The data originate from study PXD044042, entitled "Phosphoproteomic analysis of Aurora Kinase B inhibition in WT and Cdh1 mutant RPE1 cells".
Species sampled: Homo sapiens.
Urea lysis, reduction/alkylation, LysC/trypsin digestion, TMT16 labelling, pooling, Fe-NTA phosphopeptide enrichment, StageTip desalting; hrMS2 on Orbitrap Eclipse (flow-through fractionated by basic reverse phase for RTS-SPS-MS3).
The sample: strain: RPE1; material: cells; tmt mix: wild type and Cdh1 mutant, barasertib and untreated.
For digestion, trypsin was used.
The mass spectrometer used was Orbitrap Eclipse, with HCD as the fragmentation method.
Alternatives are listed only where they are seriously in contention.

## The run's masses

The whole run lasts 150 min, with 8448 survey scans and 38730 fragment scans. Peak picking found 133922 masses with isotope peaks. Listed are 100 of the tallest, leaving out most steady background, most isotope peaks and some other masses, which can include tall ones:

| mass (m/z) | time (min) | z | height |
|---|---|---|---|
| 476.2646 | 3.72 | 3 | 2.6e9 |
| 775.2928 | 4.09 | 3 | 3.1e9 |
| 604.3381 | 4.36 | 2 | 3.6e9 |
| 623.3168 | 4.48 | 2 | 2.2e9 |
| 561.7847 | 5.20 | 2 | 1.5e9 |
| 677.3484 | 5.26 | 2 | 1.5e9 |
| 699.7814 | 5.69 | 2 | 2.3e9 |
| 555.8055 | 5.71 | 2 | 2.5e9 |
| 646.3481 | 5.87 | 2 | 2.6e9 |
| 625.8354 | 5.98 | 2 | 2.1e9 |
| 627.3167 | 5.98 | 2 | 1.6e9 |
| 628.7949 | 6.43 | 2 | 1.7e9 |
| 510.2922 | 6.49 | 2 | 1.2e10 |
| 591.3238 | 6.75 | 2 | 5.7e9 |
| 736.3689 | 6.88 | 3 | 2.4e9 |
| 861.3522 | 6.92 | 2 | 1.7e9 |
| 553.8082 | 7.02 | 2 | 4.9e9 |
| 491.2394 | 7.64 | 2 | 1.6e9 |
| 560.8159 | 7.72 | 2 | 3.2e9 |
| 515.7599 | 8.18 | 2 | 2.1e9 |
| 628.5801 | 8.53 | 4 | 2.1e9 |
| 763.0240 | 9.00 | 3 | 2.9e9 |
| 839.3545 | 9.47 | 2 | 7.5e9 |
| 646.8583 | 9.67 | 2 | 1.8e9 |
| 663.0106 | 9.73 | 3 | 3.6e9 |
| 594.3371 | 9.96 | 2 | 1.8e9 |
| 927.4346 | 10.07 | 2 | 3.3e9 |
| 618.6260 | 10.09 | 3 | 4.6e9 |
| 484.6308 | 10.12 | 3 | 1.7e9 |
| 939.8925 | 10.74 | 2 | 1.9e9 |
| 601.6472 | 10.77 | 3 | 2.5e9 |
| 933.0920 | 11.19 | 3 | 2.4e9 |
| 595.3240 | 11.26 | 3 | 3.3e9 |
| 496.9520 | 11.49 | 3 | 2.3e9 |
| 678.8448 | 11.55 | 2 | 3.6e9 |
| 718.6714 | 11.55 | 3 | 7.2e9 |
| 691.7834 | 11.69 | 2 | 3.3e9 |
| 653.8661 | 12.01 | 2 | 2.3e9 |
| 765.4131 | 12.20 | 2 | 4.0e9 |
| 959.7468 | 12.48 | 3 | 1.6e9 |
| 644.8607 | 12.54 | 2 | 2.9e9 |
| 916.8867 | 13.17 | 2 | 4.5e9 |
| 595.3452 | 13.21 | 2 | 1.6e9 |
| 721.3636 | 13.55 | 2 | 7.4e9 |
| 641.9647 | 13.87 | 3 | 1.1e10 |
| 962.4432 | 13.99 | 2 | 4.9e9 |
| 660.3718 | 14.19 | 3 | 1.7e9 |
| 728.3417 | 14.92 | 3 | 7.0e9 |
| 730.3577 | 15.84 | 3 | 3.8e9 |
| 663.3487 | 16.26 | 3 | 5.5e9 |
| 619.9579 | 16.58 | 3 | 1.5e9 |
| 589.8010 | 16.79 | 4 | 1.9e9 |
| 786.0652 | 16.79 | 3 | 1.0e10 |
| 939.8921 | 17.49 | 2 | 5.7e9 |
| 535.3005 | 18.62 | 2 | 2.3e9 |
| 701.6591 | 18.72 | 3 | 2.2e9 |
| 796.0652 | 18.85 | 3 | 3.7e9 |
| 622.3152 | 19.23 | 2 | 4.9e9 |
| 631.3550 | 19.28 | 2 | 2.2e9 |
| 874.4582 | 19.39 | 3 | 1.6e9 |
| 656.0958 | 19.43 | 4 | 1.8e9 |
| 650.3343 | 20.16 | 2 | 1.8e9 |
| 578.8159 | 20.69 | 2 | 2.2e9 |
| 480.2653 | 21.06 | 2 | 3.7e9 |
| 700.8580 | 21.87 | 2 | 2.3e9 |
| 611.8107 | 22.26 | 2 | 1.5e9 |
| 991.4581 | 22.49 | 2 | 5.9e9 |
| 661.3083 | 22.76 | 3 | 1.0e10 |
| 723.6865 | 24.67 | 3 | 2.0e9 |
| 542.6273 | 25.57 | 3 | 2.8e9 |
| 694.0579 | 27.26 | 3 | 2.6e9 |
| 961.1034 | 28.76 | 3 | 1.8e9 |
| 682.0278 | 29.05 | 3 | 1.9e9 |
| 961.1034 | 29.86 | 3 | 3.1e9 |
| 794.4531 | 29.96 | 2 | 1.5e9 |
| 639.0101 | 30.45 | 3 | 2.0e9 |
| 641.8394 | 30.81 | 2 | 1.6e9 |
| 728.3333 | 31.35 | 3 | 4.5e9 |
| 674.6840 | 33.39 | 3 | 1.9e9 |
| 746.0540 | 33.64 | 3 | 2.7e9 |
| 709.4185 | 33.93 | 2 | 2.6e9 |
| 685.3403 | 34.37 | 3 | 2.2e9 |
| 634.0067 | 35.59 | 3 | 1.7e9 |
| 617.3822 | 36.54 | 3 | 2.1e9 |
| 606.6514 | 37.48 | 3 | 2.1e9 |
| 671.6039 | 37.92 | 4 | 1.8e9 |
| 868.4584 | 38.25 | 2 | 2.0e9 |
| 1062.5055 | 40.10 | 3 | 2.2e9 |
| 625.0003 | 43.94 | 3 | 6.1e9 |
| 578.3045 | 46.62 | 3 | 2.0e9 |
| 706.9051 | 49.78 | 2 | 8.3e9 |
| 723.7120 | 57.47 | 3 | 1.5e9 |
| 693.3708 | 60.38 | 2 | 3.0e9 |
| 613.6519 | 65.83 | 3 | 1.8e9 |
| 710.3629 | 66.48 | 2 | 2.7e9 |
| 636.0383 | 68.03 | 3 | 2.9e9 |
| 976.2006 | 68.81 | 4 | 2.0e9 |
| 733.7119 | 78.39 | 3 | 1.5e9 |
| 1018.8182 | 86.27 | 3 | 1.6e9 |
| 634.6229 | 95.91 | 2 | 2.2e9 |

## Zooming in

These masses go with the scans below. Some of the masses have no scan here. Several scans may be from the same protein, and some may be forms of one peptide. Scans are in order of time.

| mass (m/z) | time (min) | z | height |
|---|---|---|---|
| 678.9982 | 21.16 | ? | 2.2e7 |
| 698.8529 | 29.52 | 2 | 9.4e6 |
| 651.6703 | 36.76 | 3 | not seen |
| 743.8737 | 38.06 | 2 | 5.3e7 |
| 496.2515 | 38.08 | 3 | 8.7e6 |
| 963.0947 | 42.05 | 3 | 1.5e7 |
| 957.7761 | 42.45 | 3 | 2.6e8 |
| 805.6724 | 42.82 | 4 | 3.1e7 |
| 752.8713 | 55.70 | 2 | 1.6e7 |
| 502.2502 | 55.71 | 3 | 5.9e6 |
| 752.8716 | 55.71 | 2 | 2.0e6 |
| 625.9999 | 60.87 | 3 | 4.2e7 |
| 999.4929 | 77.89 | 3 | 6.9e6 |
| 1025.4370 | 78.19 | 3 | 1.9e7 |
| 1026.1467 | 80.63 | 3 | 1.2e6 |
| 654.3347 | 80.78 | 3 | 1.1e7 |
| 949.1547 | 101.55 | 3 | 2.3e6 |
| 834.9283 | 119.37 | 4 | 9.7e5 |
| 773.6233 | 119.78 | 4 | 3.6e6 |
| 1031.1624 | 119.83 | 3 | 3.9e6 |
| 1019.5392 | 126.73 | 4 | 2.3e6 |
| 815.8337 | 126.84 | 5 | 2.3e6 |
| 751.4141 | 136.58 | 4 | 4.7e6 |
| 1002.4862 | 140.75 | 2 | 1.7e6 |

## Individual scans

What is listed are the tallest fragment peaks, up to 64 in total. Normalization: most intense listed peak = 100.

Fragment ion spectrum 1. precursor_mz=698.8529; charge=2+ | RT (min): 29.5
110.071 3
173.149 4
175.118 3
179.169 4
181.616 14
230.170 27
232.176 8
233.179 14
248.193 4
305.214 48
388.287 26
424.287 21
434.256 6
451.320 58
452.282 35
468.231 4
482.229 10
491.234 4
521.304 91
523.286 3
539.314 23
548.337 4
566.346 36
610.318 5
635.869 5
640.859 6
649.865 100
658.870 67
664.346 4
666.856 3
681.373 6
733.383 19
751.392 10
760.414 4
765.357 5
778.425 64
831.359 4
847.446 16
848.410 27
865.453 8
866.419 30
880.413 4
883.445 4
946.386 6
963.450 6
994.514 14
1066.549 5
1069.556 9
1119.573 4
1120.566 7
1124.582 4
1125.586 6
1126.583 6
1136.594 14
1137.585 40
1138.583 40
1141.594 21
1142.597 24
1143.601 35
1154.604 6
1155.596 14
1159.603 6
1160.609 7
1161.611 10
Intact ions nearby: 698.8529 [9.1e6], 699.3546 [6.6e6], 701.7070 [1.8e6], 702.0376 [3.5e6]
Peptide call: [+304.2071]-SSNAS[+79.9663]DK[+304.2071] [strong, 85%] or other [very weak, 15%]
Fragment annotation:
649.865  parent-H3PO4^2
451.320  y1
305.214  cleaved tag
566.346  y2
848.410  b6-H3PO4
733.383  b5-H3PO4
946.386  b6
664.346  b4
548.337  y2-H2O
831.359  b5

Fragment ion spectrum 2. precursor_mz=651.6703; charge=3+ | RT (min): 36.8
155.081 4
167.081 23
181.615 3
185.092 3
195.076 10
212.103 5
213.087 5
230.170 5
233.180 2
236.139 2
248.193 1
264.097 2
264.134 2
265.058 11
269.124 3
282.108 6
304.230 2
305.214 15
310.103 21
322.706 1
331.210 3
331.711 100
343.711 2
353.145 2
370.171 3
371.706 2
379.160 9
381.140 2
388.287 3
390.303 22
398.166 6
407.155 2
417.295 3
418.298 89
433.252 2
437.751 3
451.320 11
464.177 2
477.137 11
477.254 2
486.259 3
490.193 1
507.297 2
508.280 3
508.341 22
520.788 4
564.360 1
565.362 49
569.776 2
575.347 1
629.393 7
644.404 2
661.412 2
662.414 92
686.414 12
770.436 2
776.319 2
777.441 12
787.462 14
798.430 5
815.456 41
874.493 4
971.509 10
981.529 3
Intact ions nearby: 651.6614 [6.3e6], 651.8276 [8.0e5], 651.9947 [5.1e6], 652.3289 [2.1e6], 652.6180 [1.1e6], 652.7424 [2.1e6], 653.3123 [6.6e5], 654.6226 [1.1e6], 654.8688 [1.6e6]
Peptide call: [+304.2071]-LPNGEPS[+79.9663]PDPGGK[+304.2071] [very strong, 99%]
Fragment annotation:
331.711  y4^2
662.414  y4
418.298  b1
565.362  y3
815.456  b5
390.303  a1
508.341  y2
305.214  cleaved tag
787.462  a5
777.441  y5
686.414  b4
265.058  internal PS[+79.9663]
477.137  internal PS[+79.9663]PD
451.320  y1
629.393  b3
398.166  internal PNGE
212.103  internal PN
798.430  b5-NH3
213.087  internal PD
155.081  internal PG
520.788  y8-H3PO4^2
874.493  y6
981.529  b7-H3PO4
269.124  internal PNG
185.092  internal PD-CO
437.751  y6^2
569.776  y8^2
644.404  y4-H2O

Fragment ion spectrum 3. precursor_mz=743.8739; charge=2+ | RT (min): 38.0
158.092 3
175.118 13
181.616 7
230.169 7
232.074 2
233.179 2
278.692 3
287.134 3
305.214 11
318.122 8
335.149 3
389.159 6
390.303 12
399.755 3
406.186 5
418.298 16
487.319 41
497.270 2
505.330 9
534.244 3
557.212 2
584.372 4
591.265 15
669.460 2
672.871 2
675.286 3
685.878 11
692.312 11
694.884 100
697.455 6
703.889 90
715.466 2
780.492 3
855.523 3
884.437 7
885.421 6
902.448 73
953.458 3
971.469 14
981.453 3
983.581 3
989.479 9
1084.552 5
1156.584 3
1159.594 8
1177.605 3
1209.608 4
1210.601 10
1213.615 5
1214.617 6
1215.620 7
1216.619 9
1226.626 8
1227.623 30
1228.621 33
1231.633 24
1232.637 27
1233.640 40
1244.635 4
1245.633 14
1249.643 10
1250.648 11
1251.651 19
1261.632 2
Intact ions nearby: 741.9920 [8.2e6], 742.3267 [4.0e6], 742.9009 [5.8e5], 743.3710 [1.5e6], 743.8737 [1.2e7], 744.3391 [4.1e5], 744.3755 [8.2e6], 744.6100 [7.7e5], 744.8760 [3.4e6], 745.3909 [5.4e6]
Peptide call: [+304.2071]-LS[+79.9663]PLTGQAC[+57.0215]R [very strong, 99%]
Fragment annotation:
694.884  parent-H3PO4^2
902.448  y8
487.319  b2-H3PO4
418.298  b1
591.265  y5
971.469  y9-H3PO4
175.118  y1
390.303  a1
692.312  y6
305.214  cleaved tag
318.122  y2-NH3
884.437  y8-H2O
697.455  b4-H3PO4
885.421  y8-NH3
389.159  y3-NH3
406.186  y3
584.372  b3-H3PO4
335.149  y2
983.581  b7-H3PO4
158.092  y1-NH3
287.134  internal TGQ
855.523  b6-H3PO4
534.244  y4
675.286  y6-NH3
497.270  internal PLTGQ
232.074  internal AC[+57.0215]

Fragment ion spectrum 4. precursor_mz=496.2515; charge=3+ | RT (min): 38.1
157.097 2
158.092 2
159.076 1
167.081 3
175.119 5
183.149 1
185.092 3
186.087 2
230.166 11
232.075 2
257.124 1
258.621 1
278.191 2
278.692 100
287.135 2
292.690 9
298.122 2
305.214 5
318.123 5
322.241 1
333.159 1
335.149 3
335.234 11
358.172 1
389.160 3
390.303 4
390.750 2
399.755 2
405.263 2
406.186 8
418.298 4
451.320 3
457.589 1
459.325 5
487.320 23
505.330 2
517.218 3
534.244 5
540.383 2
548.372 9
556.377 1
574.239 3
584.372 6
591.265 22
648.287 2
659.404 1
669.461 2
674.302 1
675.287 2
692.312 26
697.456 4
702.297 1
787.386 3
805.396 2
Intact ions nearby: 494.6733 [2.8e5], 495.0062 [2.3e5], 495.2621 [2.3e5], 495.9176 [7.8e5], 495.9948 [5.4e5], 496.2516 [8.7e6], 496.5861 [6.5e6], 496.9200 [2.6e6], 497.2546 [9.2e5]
Same neutral mass as scan 3, in a different charge state and at about the same time. Recurring here: scan 3's b1, y1, y2, y3, y4, y5 and y6.
Peptide call: [+304.2071]-LS[+79.9663]PLTGQAC[+57.0215]R [very strong, 99%]
Fragment annotation:
692.312  y6
487.320  b2-H3PO4
591.265  y5
406.186  y3
584.372  b3-H3PO4
318.123  y2-NH3
175.119  y1
305.214  cleaved tag
534.244  y4
418.298  b1
390.303  a1
697.456  b4-H3PO4
389.160  y3-NH3
787.386  y7-H2O
335.149  y2
517.218  y4-NH3
574.239  y5-NH3
805.396  y7
186.087  internal GQ
232.075  internal AC[+57.0215]
287.135  internal TGQ
158.092  y1-NH3
675.287  y6-NH3
674.302  y6-H2O
257.124  internal GQA
358.172  internal TGQA
159.076  internal TG

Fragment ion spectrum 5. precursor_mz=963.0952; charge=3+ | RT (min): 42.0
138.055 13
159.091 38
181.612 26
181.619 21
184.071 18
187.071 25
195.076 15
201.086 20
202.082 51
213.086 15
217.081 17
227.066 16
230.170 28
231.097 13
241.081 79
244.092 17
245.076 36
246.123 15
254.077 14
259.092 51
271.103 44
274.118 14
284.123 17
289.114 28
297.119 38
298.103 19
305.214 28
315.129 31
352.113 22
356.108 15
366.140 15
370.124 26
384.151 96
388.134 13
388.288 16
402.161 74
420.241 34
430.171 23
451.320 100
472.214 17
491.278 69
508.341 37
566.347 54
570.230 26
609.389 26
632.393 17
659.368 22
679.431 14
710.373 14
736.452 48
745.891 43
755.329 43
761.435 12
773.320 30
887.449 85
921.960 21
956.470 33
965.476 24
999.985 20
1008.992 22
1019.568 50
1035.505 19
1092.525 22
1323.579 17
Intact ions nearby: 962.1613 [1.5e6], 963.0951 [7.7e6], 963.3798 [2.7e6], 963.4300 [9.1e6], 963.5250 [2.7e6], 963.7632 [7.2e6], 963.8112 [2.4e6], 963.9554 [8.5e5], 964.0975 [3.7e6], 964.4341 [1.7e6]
Peptide call: [+42.0106]-ASNSWNASSS[+79.9663]PGEAREDGPEGLDK[+304.2071] [very strong, 98%]
Fragment annotation:
451.320  y1
384.151  b4-H2O
887.449  y14^2
402.161  b4
566.347  y2
202.082  internal SN
1019.568  y7
736.452  y4
271.103  internal SNS-H2O
745.891  y11^2
159.091  imm W
297.119  b3-H2O
245.076  internal ED
315.129  b3
773.320  b7
305.214  cleaved tag
289.114  internal SNS
570.230  b5-H2O
187.071  internal GE
965.476  y16-H3PO4^2
1008.992  y17-H3PO4^2
921.960  y15-H3PO4^2
201.086  b2
298.103  b3-NH3
184.071  internal SN-H2O
217.081  internal ED-CO
284.123  internal PGE
472.214  internal ARED
227.066  internal ED-H2O
246.123  internal SW-CO
274.118  internal SW
710.373  y10^2
679.431  y3

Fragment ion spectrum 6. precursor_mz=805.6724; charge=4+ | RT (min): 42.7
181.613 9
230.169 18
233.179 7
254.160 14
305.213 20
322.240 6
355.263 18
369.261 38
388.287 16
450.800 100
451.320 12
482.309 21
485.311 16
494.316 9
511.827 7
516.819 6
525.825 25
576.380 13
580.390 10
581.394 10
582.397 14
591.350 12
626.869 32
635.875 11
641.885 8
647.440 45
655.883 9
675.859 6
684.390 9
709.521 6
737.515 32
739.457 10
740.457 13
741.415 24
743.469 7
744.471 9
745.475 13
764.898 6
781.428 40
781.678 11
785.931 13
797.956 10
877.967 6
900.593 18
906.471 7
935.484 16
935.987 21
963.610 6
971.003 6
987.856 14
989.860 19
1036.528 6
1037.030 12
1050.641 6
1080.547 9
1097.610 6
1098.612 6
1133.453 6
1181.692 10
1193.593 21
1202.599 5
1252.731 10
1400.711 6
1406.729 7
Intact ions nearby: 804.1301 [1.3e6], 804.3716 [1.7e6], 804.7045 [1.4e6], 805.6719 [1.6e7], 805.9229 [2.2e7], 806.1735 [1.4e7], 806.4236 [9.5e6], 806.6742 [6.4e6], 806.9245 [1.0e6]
Peptide call: [+304.2071]-K[+304.2071]PESPYGNLC[+57.0215]DAPDS[+79.9663]PRPVK[+304.2071] [very strong, 99%]
Fragment annotation:
450.800  y5^2
647.440  y3
369.261  b1^2
626.869  y9-H3PO4^2
737.515  b1
525.825  b4^2
741.415  b8^2
935.987  b11^2+i
482.309  b3^2
305.213  cleaved tag
900.593  y5
485.311  y6-H3PO4^2
935.484  b11^2
254.160  internal PR
451.320  y1
1037.030  y16-H3PO4^2+i
591.350  y8-H3PO4^2
797.956  b9^2
1181.692  y8-H3PO4
1252.731  y9-H3PO4
655.883  b6^2
684.390  b7^2
906.471  y14-H3PO4^2
709.521  a1
963.610  b3
1050.641  b4
675.859  y9^2
516.819  b4-H2O^2
971.003  b12^2
877.967  b10^2
1036.528  y16-H3PO4^2

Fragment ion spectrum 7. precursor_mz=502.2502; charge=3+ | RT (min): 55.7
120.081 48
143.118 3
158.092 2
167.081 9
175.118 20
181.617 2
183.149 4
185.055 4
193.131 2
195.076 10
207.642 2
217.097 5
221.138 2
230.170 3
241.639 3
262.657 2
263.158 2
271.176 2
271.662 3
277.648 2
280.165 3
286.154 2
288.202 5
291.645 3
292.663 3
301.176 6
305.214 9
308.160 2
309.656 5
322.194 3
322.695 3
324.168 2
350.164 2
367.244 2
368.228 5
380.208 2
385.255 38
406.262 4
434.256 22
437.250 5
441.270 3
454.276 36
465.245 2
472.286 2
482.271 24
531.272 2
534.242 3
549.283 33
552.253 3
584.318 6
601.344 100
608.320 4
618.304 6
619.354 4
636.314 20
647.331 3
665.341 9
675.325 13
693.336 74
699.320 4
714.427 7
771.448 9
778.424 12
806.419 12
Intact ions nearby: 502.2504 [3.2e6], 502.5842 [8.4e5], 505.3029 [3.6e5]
Peptide call: [+304.2071]-EDSGLFS[+79.9663]PIR [very strong, 99%]
Fragment annotation:
601.344  y5-H3PO4
693.336  b4
120.081  imm F
385.255  y3
454.276  y4-H3PO4
549.283  b2
434.256  b1
636.314  b3
175.118  y1
675.325  b4-H2O
806.419  b5
778.424  a5
665.341  a4
771.448  y7-H3PO4
305.214  cleaved tag
714.427  y6-H3PO4
618.304  b3-H2O
301.176  y5-H3PO4^2
288.202  y2
368.228  y3-NH3
608.320  a3
699.320  y5
406.262  a1
552.253  y4
534.242  y4-H2O
158.092  y1-NH3
193.131  y3^2
350.164  y5^2
367.244  y3-H2O
271.176  y2-NH3
531.272  b2-H2O

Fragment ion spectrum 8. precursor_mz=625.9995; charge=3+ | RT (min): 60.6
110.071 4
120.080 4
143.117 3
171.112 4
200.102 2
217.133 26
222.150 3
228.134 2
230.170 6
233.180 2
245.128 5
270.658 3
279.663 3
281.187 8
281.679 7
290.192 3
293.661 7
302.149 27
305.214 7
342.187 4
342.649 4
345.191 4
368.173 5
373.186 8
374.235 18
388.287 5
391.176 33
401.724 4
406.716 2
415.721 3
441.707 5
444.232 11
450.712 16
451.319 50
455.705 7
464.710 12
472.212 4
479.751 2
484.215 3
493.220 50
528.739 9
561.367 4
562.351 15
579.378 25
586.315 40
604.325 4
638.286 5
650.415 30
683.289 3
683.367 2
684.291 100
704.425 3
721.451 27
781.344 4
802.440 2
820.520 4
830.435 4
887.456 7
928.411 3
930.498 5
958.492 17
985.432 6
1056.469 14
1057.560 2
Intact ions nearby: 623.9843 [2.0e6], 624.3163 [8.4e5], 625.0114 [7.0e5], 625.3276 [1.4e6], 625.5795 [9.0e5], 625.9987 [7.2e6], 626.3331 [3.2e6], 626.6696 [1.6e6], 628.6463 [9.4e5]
Peptide call: [+304.2071]-S[+79.9663]PDPFGAVAAQK[+304.2071] [very strong, 99%]
Fragment annotation:
684.291  b3
451.319  y1
586.315  b3-H3PO4
650.415  y3
721.451  y4
302.149  internal PFG
217.133  internal PF-CO
579.378  y2
958.492  b7-H3PO4
562.351  y2-NH3
1056.469  b7
373.186  internal PFGA
281.679  y2-NH3^2
887.456  b6-H3PO4
305.214  cleaved tag
985.432  b6
245.128  internal PF
830.435  b5-H3PO4
820.520  y5
171.112  internal AV
120.080  imm F
561.367  y2-H2O
472.212  b1
781.344  b4
143.117  internal AV-CO
928.411  b5
290.192  y2^2
704.425  y4-NH3
683.367  b4-H3PO4
1057.560  b8-H3PO4
228.134  internal GAV
200.102  internal AQ

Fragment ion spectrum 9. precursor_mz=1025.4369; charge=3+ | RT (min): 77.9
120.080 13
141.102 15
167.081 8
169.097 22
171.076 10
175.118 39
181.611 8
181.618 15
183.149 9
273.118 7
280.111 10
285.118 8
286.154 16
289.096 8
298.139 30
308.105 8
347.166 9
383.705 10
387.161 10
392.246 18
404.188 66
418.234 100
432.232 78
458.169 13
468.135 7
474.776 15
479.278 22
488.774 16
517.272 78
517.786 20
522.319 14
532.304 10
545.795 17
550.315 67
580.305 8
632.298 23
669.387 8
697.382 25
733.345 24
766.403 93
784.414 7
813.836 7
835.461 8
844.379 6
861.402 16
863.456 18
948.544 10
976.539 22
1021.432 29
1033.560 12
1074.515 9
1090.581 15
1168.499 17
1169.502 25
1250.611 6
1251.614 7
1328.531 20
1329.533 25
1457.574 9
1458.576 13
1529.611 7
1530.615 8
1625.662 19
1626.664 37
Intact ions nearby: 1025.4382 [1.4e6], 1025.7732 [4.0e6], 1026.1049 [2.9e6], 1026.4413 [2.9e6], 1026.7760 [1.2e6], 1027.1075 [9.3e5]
Peptide call: [+304.2071]-SSAFS[+79.9663]PLGGC[+57.0215]TPAEC[+57.0215]FC[+57.0215]QTDIGGDR [very strong, 99%]
Fragment annotation:
766.403  b5-H3PO4
517.272  y5
550.315  b3
404.188  y4
175.118  y1
298.139  internal PAE
1021.432  y9
697.382  b4
1329.533  y11+i
1169.502  y10+i
733.345  y7
632.298  y6
976.539  b7-H3PO4
169.097  internal PA
479.278  b2
1328.531  y11
1625.662  y14
392.246  b1
863.456  b6-H3PO4
1168.499  y10
861.402  y8
141.102  internal PA-CO
1090.581  b9-H3PO4
522.319  a3
458.169  internal PAEC[+57.0215]
120.080  imm F
1458.576  y12+i
1033.560  b8-H3PO4
387.161  y4-NH3
532.304  b3-H2O
280.111  internal C[+57.0215]F-CO
347.166  y3
1457.574  y12
1074.515  b7
289.096  internal C[+57.0215]Q
669.387  a4
308.105  internal C[+57.0215]F
1251.614  b10-H3PO4+i
273.118  y2-NH3
468.135  internal C[+57.0215]FC[+57.0215]
1250.611  b10-H3PO4
844.379  y8-NH3

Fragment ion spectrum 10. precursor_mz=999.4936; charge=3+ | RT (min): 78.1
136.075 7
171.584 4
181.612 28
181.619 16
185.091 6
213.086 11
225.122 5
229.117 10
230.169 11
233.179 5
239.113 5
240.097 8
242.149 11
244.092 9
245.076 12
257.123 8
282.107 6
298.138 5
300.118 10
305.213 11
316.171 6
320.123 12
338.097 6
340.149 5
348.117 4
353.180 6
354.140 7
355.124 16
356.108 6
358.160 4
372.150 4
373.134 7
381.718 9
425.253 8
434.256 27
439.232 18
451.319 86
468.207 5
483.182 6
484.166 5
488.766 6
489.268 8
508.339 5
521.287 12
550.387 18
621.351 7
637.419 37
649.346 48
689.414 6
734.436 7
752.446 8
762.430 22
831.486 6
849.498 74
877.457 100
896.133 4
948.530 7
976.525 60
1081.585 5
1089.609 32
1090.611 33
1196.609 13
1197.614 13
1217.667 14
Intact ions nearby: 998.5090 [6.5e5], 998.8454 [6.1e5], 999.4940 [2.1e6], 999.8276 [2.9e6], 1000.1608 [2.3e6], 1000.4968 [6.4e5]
Peptide call: [+304.2071]-ESQIDVLQQDELDS[+79.9663]YPDSVK[+304.2071] [very strong, 99%]
Fragment annotation:
877.457  b5
451.319  y1
849.498  y5
976.525  b6
649.346  b3
637.419  y3
1090.611  b7+i
1089.609  b7
434.256  b1
762.430  b4
550.387  y2
355.124  internal QDE-H2O
1217.667  b8
1197.614  y8-H3PO4+i
1196.609  y8-H3PO4
521.287  b2
245.076  internal DE
213.086  internal PD
305.213  cleaved tag
242.149  internal QI
229.117  internal ID
300.118  internal PDS
244.092  internal QD
752.446  y4
425.253  y5^2
257.123  internal QQ
621.351  a3
136.075  imm Y
373.134  internal QDE
948.530  a6
734.436  y4-H2O
831.486  y5-H2O
282.107  internal PDS-H2O
185.091  internal PD-CO
340.149  internal DEL-H2O
1081.585  y7-H3PO4
372.150  internal QQD
358.160  internal DEL

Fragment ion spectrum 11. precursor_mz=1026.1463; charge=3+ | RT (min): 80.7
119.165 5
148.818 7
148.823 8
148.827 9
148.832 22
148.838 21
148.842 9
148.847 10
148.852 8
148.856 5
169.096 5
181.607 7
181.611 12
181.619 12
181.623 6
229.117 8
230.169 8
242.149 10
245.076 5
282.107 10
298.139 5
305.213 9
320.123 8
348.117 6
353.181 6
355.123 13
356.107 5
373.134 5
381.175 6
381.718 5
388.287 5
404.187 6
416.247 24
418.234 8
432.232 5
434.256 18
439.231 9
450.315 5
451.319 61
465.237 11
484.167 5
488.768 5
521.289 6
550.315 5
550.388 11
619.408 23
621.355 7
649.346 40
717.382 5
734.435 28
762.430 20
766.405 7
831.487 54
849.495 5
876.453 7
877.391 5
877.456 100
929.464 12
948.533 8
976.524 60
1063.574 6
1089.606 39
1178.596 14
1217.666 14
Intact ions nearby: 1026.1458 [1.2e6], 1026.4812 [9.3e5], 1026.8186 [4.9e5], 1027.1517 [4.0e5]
Relative to scan 10, this peptide measures about 79.96 Da heavier. Shared peaks include that scan's b3, b4, b5, b6, b7, b8, y1 and y2. Shifted by that mass, divided by the ion's charge: scan 10's y3 to 717.382, y5 to 929.464, y5^2 to 465.237.
Peptide call: [+304.2071]-ESQIDVLQQDELDS[+79.9663]YPDS[+79.9663]VK[+304.2071] [strong, 90%] or [+304.2071]-ESQIDVLQQDELDSY[+79.9663]PDS[+79.9663]VK[+304.2071] [very weak, 5%]
Fragment annotation (first sequence):
877.456  b5
451.319  y1
976.524  b6
831.487  y5-H3PO4
649.346  b3
1089.606  b7
734.435  y4-H3PO4
416.247  y5-H3PO4^2
619.408  y3-H3PO4
762.430  b4
434.256  b1
1217.666  b8
355.123  internal QDE-H2O
929.464  y5
550.388  y2
465.237  y5^2
242.149  internal QI
305.213  cleaved tag
229.117  internal ID
948.533  a6
621.355  a3
521.289  b2
245.076  internal DE
373.134  internal QDE
717.382  y3

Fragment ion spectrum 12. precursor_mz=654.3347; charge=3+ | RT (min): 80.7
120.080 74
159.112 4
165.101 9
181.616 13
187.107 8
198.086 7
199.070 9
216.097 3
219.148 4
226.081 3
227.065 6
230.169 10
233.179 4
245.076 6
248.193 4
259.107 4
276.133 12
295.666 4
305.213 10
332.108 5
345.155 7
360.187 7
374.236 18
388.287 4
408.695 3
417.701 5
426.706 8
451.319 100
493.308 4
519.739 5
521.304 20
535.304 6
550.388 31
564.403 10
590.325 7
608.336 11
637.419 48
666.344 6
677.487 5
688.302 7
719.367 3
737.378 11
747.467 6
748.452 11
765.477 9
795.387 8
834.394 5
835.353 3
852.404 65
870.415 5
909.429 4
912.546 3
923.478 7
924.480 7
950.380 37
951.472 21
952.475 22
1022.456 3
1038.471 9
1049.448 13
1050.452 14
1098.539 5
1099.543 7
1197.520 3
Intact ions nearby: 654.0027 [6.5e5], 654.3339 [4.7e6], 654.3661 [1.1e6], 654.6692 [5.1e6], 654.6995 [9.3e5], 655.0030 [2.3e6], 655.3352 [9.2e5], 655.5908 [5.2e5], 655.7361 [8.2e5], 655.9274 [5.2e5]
Peptide call: [+304.2071]-S[+79.9663]FSEDVFQSVK[+304.2071] [very strong, 98%]
Fragment annotation:
451.319  y1
120.080  imm F
852.404  b5-H3PO4
637.419  y3
950.380  b5
550.388  y2
952.475  b6-H3PO4+i
951.472  b6-H3PO4
521.304  b2-H3PO4
374.236  y4-H2O^2
1050.452  b6+i
1049.448  b6
276.133  internal FQ
737.378  b4-H3PO4
748.452  y4-NH3
608.336  b3-H3PO4
305.213  cleaved tag
765.477  y4
187.107  internal SV
198.086  internal QS-H2O
688.302  b3-H2O
245.076  internal ED
227.065  internal ED-H2O
747.467  y4-H2O
1098.539  b7-H3PO4
332.108  internal SED
159.112  internal SV-CO
912.546  y5
216.097  internal QS
835.353  b4

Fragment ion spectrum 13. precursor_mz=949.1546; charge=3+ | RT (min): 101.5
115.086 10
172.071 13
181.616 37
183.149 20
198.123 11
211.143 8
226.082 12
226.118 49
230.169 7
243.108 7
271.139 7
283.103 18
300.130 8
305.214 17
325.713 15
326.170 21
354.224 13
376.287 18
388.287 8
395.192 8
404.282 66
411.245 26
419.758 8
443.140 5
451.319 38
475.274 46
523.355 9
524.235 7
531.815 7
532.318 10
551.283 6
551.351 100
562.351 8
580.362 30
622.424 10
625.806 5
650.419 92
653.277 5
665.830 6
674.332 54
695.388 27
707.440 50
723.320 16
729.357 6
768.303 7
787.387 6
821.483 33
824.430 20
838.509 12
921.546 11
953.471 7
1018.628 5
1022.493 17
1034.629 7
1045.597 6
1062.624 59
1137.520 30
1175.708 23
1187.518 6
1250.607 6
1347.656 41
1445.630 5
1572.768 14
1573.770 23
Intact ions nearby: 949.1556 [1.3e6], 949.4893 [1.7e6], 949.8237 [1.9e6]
Peptide call: [+304.2071]-VFVGNQLIPQPLDS[+79.9663]EEDEK[+304.2071] [very strong, 99%]
Fragment annotation:
551.351  b2
650.419  b3
404.282  b1
1062.624  b7
674.332  y9-H3PO4^2
707.440  b4
226.118  internal PQ
1347.656  y9-H3PO4
451.319  y1
821.483  b5
1137.520  y7-H3PO4
580.362  y2
695.388  y3
1175.708  b8
1573.770  y11-H3PO4+i
326.170  internal PLD
824.430  y4
183.149  internal IP-CO
376.287  a1
1022.493  y6-H3PO4
305.214  cleaved tag
723.320  y9^2
1572.768  y11-H3PO4
172.071  internal GN
198.123  internal PQ-CO
622.424  a3
523.355  a2
211.143  internal IP
562.351  y2-H2O
300.130  internal GNQ
271.139  internal VGN
953.471  y5
1034.629  a7
243.108  internal NQ
1045.597  b7-NH3
1250.607  y8-H3PO4
551.283  internal PQPLD
1445.630  y9
625.806  y8-H3PO4^2

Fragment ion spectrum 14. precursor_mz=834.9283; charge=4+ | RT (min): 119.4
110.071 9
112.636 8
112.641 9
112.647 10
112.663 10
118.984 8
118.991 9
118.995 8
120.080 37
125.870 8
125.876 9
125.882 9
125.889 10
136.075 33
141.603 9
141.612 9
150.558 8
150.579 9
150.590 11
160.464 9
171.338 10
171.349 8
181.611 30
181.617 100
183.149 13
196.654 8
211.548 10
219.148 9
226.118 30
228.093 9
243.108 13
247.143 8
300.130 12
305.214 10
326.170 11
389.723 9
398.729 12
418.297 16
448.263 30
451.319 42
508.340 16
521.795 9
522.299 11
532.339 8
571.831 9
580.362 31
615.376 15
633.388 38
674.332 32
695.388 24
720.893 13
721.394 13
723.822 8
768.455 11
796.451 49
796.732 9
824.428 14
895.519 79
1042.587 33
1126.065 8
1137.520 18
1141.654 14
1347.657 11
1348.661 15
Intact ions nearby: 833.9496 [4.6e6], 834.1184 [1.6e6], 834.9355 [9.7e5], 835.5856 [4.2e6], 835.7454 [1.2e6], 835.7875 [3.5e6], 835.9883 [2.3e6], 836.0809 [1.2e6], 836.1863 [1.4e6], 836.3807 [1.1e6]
Against scan 13, the neutral mass is about 491.24 Da heavier. Shared peaks include that scan's y1, y2, y3 and y4. Shifted by that mass: scan 13's b1 to 895.519 (b5 here), b2 to 1042.587 (b6 here), b3 to 1141.654 (b7 here).
Peptide call: [+304.2071]-INTYVFVGNQLIPQPLDS[+79.9663]EEDEK[+304.2071] [very strong, 99%]
Fragment annotation:
895.519  b5
796.451  b4
451.319  y1
633.388  b3
120.080  imm F
1042.587  b6
136.075  imm Y
674.332  y9-H3PO4^2
580.362  y2
226.118  internal PQ
695.388  y3
1137.520  y7-H3PO4
418.297  b1
615.376  b3-H2O
1348.661  y9-H3PO4+i
1141.654  b7
824.428  y4
243.108  internal NQ
300.130  internal GNQ
326.170  internal PLD
1347.657  y9-H3PO4
768.455  a4
305.214  cleaved tag
219.148  internal VF-CO
247.143  internal VF
532.339  b2

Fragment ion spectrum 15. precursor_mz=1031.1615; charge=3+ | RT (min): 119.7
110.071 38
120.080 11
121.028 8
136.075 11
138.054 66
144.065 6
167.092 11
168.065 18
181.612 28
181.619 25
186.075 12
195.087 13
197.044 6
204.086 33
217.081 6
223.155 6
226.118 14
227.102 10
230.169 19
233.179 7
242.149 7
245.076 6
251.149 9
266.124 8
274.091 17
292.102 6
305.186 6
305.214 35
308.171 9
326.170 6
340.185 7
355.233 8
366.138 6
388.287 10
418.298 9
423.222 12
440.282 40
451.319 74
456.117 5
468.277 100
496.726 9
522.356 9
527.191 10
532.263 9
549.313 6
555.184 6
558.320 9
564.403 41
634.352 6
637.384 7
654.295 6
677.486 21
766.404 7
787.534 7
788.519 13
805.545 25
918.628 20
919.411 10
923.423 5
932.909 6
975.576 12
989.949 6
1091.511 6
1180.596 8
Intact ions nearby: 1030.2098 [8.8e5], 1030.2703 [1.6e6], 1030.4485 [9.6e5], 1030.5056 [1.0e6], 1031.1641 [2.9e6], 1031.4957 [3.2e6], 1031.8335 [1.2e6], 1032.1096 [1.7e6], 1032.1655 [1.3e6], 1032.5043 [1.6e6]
Peptide call: [+304.2071]-YPS[+79.9663]C[+57.0215]ES[+79.9663]VTDEYAGHLIQILK[+304.2071] [weak, 45%] or [+304.2071]-YPS[+79.9663]C[+57.0215]ESVTDEY[+79.9663]AGHLIQILK[+304.2071] [very weak, 20%] or [+304.2071]-YPS[+79.9663]C[+57.0215]ESVT[+79.9663]DEYAGHLIQILK[+304.2071] [very weak, 20%] or other [very weak, 15%]
Fragment annotation (first sequence):
468.277  b1
451.319  y1
564.403  y2
440.282  a1
110.071  imm H
305.214  cleaved tag
805.545  y4
677.486  y3
918.628  y5
195.087  internal GH
788.519  y4-NH3
167.092  internal GH-CO
136.075  imm Y
251.149  internal HL
308.171  internal GHL
266.124  internal AGH
355.233  internal LIQ
242.149  internal IQ
787.534  y4-H2O
217.081  internal TD
634.352  b3-H3PO4
223.155  internal HL-CO
245.076  internal DE
923.423  b5-H3PO4

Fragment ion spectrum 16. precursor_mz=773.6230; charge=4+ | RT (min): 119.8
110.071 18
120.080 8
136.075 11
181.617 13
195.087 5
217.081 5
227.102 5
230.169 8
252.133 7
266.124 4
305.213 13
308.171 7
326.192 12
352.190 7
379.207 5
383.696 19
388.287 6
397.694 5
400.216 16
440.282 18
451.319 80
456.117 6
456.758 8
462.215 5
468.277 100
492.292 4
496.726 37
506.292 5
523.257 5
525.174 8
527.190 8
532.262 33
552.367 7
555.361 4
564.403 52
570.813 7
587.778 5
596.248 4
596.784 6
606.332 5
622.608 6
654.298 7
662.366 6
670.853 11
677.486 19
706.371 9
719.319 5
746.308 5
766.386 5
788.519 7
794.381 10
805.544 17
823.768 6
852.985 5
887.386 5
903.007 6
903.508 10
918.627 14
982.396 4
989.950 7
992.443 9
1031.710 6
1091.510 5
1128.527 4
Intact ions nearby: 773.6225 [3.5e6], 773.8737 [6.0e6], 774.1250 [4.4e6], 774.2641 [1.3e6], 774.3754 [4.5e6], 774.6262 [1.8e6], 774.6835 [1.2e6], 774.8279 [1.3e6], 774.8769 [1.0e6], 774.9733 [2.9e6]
Peptide call: [+304.2071]-YPS[+79.9663]C[+57.0215]ES[+79.9663]VTDEYAGHLIQILK[+304.2071] [moderate, 75%] or [+304.2071]-YPS[+79.9663]C[+57.0215]ESVT[+79.9663]DEYAGHLIQILK[+304.2071] [very weak, 5%] or [+304.2071]-YPS[+79.9663]C[+57.0215]ESVTDEY[+79.9663]AGHLIQILK[+304.2071] [very weak, 5%]
Fragment annotation (first sequence):
468.277  b1
451.319  y1
564.403  y2
677.486  y3
110.071  imm H
440.282  a1
805.544  y4
918.627  y5
305.213  cleaved tag
136.075  imm Y
794.381  b4-H3PO4
903.508  y13^2+i
308.171  internal GHL
788.519  y4-NH3
1031.710  y6
903.007  y13^2
379.207  internal AGHL
217.081  internal TD
195.087  internal GH
266.124  internal AGH
492.292  internal HLIQ

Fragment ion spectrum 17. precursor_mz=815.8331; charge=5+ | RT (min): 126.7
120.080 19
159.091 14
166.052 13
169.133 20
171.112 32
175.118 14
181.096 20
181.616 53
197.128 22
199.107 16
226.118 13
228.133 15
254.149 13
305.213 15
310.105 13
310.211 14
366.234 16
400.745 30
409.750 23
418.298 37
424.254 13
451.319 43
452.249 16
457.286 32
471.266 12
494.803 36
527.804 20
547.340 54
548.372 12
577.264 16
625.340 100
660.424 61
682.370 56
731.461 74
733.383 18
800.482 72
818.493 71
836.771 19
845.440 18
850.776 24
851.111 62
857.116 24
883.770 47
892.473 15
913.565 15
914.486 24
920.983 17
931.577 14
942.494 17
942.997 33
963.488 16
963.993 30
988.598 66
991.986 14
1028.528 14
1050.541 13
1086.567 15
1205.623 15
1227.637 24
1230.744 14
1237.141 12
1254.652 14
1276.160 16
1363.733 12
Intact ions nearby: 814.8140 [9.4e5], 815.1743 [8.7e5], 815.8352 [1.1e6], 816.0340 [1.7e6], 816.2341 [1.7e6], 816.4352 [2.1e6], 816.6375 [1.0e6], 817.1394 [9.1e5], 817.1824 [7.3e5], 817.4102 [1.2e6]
Peptide call: [+304.2071]-LELASLGLGAPTPPSGLSQGPTSWLRPPPTS[+79.9663]PGPQAR [moderate, 80%] or [+304.2071]-LELASLGLGAPTPPSGLSQGPTSWLRPPPT[+79.9663]SPGPQAR [very weak, 10%]
Fragment annotation (first sequence):
625.340  y6
731.461  b4
800.482  b5-H2O
818.493  b5
988.598  b7
660.424  b3
547.340  b2
418.298  b1
942.997  y18-H3PO4^2+i
942.494  y18-H3PO4^2
452.249  internal PPSGL
305.213  cleaved tag
228.133  internal GLG
913.565  b6-H2O
175.118  y1
931.577  b6
159.091  imm W
226.118  internal GAP
471.266  y4

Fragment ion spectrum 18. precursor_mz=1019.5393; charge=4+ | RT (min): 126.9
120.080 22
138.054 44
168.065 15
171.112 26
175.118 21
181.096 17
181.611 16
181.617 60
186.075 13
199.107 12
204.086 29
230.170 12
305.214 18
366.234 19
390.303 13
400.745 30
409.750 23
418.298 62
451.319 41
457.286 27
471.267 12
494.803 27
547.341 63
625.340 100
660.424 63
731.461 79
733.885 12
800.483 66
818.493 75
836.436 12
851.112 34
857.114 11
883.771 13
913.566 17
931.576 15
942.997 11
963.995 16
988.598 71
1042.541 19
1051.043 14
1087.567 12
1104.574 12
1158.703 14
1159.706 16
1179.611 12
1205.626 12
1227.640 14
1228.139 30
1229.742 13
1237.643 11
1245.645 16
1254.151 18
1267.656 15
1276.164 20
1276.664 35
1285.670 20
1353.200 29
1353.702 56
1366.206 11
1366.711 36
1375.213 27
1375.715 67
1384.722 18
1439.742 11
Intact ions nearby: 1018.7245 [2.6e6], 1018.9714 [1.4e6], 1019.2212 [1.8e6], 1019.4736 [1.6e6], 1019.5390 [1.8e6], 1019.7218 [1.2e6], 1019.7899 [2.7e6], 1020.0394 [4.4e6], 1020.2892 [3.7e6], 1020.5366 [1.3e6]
Peptide call: [+304.2071]-LELASLGLGAPT[+79.9663]PPSGLSQGPTSWLRPPPTSPGPQAR [very weak, 30%] or [+304.2071]-LELASLGLGAPTPPSGLSQGPTS[+79.9663]WLRPPPTSPGPQAR [very weak, 15%] or [+304.2071]-LELASLGLGAPTPPS[+79.9663]GLSQGPTSWLRPPPTSPGPQAR [very weak, 15%] or [+304.2071]-LELASLGLGAPTPPSGLS[+79.9663]QGPTSWLRPPPTSPGPQAR [very weak, 15%] or other [very weak, 25%]
Fragment annotation (first sequence):
625.340  y6
731.461  b4
818.493  b5
988.598  b7
800.483  b5-H2O
660.424  b3
547.341  b2
418.298  b1
1276.664  y25-NH3^2+i
171.112  internal LG
175.118  y1
1276.164  y25-NH3^2
305.214  cleaved tag
913.566  b6-H2O
181.096  internal PT-H2O
1159.706  b9+i
931.576  b6
1158.703  b9
390.303  a1
1229.742  b10
1104.574  y11
199.107  internal PT
471.267  y4
942.997  y18-NH3^2

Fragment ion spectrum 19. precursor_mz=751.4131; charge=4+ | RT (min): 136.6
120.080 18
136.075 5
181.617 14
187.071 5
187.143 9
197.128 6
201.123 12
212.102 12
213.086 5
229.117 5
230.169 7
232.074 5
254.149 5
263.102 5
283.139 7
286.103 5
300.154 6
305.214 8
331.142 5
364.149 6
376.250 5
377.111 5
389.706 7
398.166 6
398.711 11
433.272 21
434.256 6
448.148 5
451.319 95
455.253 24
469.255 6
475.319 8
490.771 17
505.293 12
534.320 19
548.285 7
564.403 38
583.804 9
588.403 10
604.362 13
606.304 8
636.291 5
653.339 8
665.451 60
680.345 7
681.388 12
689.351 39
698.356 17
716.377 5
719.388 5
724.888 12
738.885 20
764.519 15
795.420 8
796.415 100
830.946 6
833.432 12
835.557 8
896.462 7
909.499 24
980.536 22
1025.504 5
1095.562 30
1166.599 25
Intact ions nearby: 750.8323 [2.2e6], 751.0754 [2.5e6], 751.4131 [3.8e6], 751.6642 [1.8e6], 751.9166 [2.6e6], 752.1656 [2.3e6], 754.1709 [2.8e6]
Peptide call: [+304.2071]-QTFDLADAQTVLALSEC[+57.0215]AVTLK[+304.2071] [very strong, 99%]
Fragment annotation:
796.415  b4
451.319  y1
665.451  y3
564.403  y2
1095.562  b7
1166.599  b8
909.499  b5
980.536  b6
433.272  b1
534.320  b2
120.080  imm F
764.519  y4
681.388  b3
201.123  internal TV
305.214  cleaved tag
835.557  y5
300.154  internal DLA
364.149  internal TFD
331.142  internal C[+57.0215]AV
187.071  internal AD
377.111  internal SEC[+57.0215]
263.102  internal FD
232.074  internal C[+57.0215]A
448.148  internal SEC[+57.0215]A
229.117  internal DL

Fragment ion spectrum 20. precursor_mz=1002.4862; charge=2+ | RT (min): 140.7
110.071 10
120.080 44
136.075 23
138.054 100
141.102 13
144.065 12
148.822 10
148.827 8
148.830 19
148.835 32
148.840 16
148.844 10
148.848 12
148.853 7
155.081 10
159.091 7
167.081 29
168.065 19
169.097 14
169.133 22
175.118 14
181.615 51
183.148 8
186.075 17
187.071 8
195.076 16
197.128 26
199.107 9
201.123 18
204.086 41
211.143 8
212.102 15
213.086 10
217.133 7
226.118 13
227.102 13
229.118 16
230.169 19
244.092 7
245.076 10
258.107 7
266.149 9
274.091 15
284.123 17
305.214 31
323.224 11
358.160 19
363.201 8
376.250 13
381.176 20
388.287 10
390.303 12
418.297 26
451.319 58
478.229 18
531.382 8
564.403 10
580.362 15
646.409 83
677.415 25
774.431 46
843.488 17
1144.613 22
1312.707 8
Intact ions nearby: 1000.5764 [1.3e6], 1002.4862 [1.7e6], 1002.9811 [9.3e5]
Peptide call: no confident match

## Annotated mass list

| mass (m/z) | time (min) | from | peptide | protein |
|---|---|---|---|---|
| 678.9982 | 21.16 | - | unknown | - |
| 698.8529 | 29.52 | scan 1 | [+304.2071]-SSNAS[+79.9663]DK[+304.2071] | AKAP11 |
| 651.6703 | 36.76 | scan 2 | [+304.2071]-LPNGEPS[+79.9663]PDPGGK[+304.2071] | TSC22D4 |
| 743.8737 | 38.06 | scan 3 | [+304.2071]-LS[+79.9663]PLTGQAC[+57.0215]R | AKAP11 |
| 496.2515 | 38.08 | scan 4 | [+304.2071]-LS[+79.9663]PLTGQAC[+57.0215]R | AKAP11 |
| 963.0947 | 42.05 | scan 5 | [+42.0106]-ASNSWNASSS[+79.9663]PGEAREDGPEGLDK[+304.2071] | TEAD3 |
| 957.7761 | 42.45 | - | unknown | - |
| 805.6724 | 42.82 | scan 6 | [+304.2071]-K[+304.2071]PESPYGNLC[+57.0215]DAPDS[+79.9663]PRPVK[+304.2071] | AKAP11 |
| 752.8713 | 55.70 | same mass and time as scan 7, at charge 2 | [+304.2071]-EDSGLFS[+79.9663]PIR | AKAP11 |
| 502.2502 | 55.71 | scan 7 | [+304.2071]-EDSGLFS[+79.9663]PIR | AKAP11 |
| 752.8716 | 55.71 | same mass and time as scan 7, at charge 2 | [+304.2071]-EDSGLFS[+79.9663]PIR | AKAP11 |
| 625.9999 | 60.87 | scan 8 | [+304.2071]-S[+79.9663]PDPFGAVAAQK[+304.2071] | TSC22D4 |
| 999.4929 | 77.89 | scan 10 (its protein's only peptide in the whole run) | [+304.2071]-ESQIDVLQQDELDS[+79.9663]YPDSVK[+304.2071] | NECTIN3 (rests on one peptide) |
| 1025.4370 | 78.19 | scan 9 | [+304.2071]-SSAFS[+79.9663]PLGGC[+57.0215]TPAEC[+57.0215]FC[+57.0215]QTDIGGDR | AKAP11 |
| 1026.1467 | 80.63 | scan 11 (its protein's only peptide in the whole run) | [+304.2071]-ESQIDVLQQDELDS[+79.9663]YPDS[+79.9663]VK[+304.2071] (site uncertain) | NECTIN3 (rests on one peptide) |
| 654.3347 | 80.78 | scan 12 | [+304.2071]-S[+79.9663]FSEDVFQSVK[+304.2071] | AKAP11 |
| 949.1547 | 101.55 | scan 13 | [+304.2071]-VFVGNQLIPQPLDS[+79.9663]EEDEK[+304.2071] | PCMTD1 |
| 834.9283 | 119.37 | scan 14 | [+304.2071]-INTYVFVGNQLIPQPLDS[+79.9663]EEDEK[+304.2071] | PCMTD1 |
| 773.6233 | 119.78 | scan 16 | [+304.2071]-YPS[+79.9663]C[+57.0215]ES[+79.9663]VTDEYAGHLIQILK[+304.2071] (site uncertain) | AKAP11 |
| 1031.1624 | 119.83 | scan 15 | [+304.2071]-YPS[+79.9663]C[+57.0215]ES[+79.9663]VTDEYAGHLIQILK[+304.2071] (site uncertain) | AKAP11 |
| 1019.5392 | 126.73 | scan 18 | [+304.2071]-LELASLGLGAPT[+79.9663]PPSGLSQGPTSWLRPPPTSPGPQAR (only a guess) | TSC22D4, if the peptide is right |
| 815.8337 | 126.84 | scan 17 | [+304.2071]-LELASLGLGAPTPPSGLSQGPTSWLRPPPTS[+79.9663]PGPQAR (site uncertain) | TSC22D4 |
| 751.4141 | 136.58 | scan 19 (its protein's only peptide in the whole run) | [+304.2071]-QTFDLADAQTVLALSEC[+57.0215]AVTLK[+304.2071] | XPOT (rests on one peptide) |
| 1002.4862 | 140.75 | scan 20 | unknown | - |

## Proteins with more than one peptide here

- Scans 1, 3, 4, 6, 7, 9, 12, 15 and 16: 7 peptides of A-kinase anchor protein 11 (AKAP11, Q9UKA4). These scans cover residues 18-28, 284-290, 419-438, 442-476, 1335-1354 and 1579-1588 of its 1901 residues.
- Scans 2, 8 and 17: 3 peptides of TSC22 domain family protein 4 (TSC22D4, Q9Y3Q8). These scans cover residues 43-55, 128-164 and 279-290 of its 395 residues. Scan 18 may belong here too.
- Scans 13 and 14: 2 peptides of Protein-L-isoaspartate O-methyltransferase domain-containing protein 1 (PCMTD1, Q96MG8). These scans cover residues 285-307 of its 357 residues.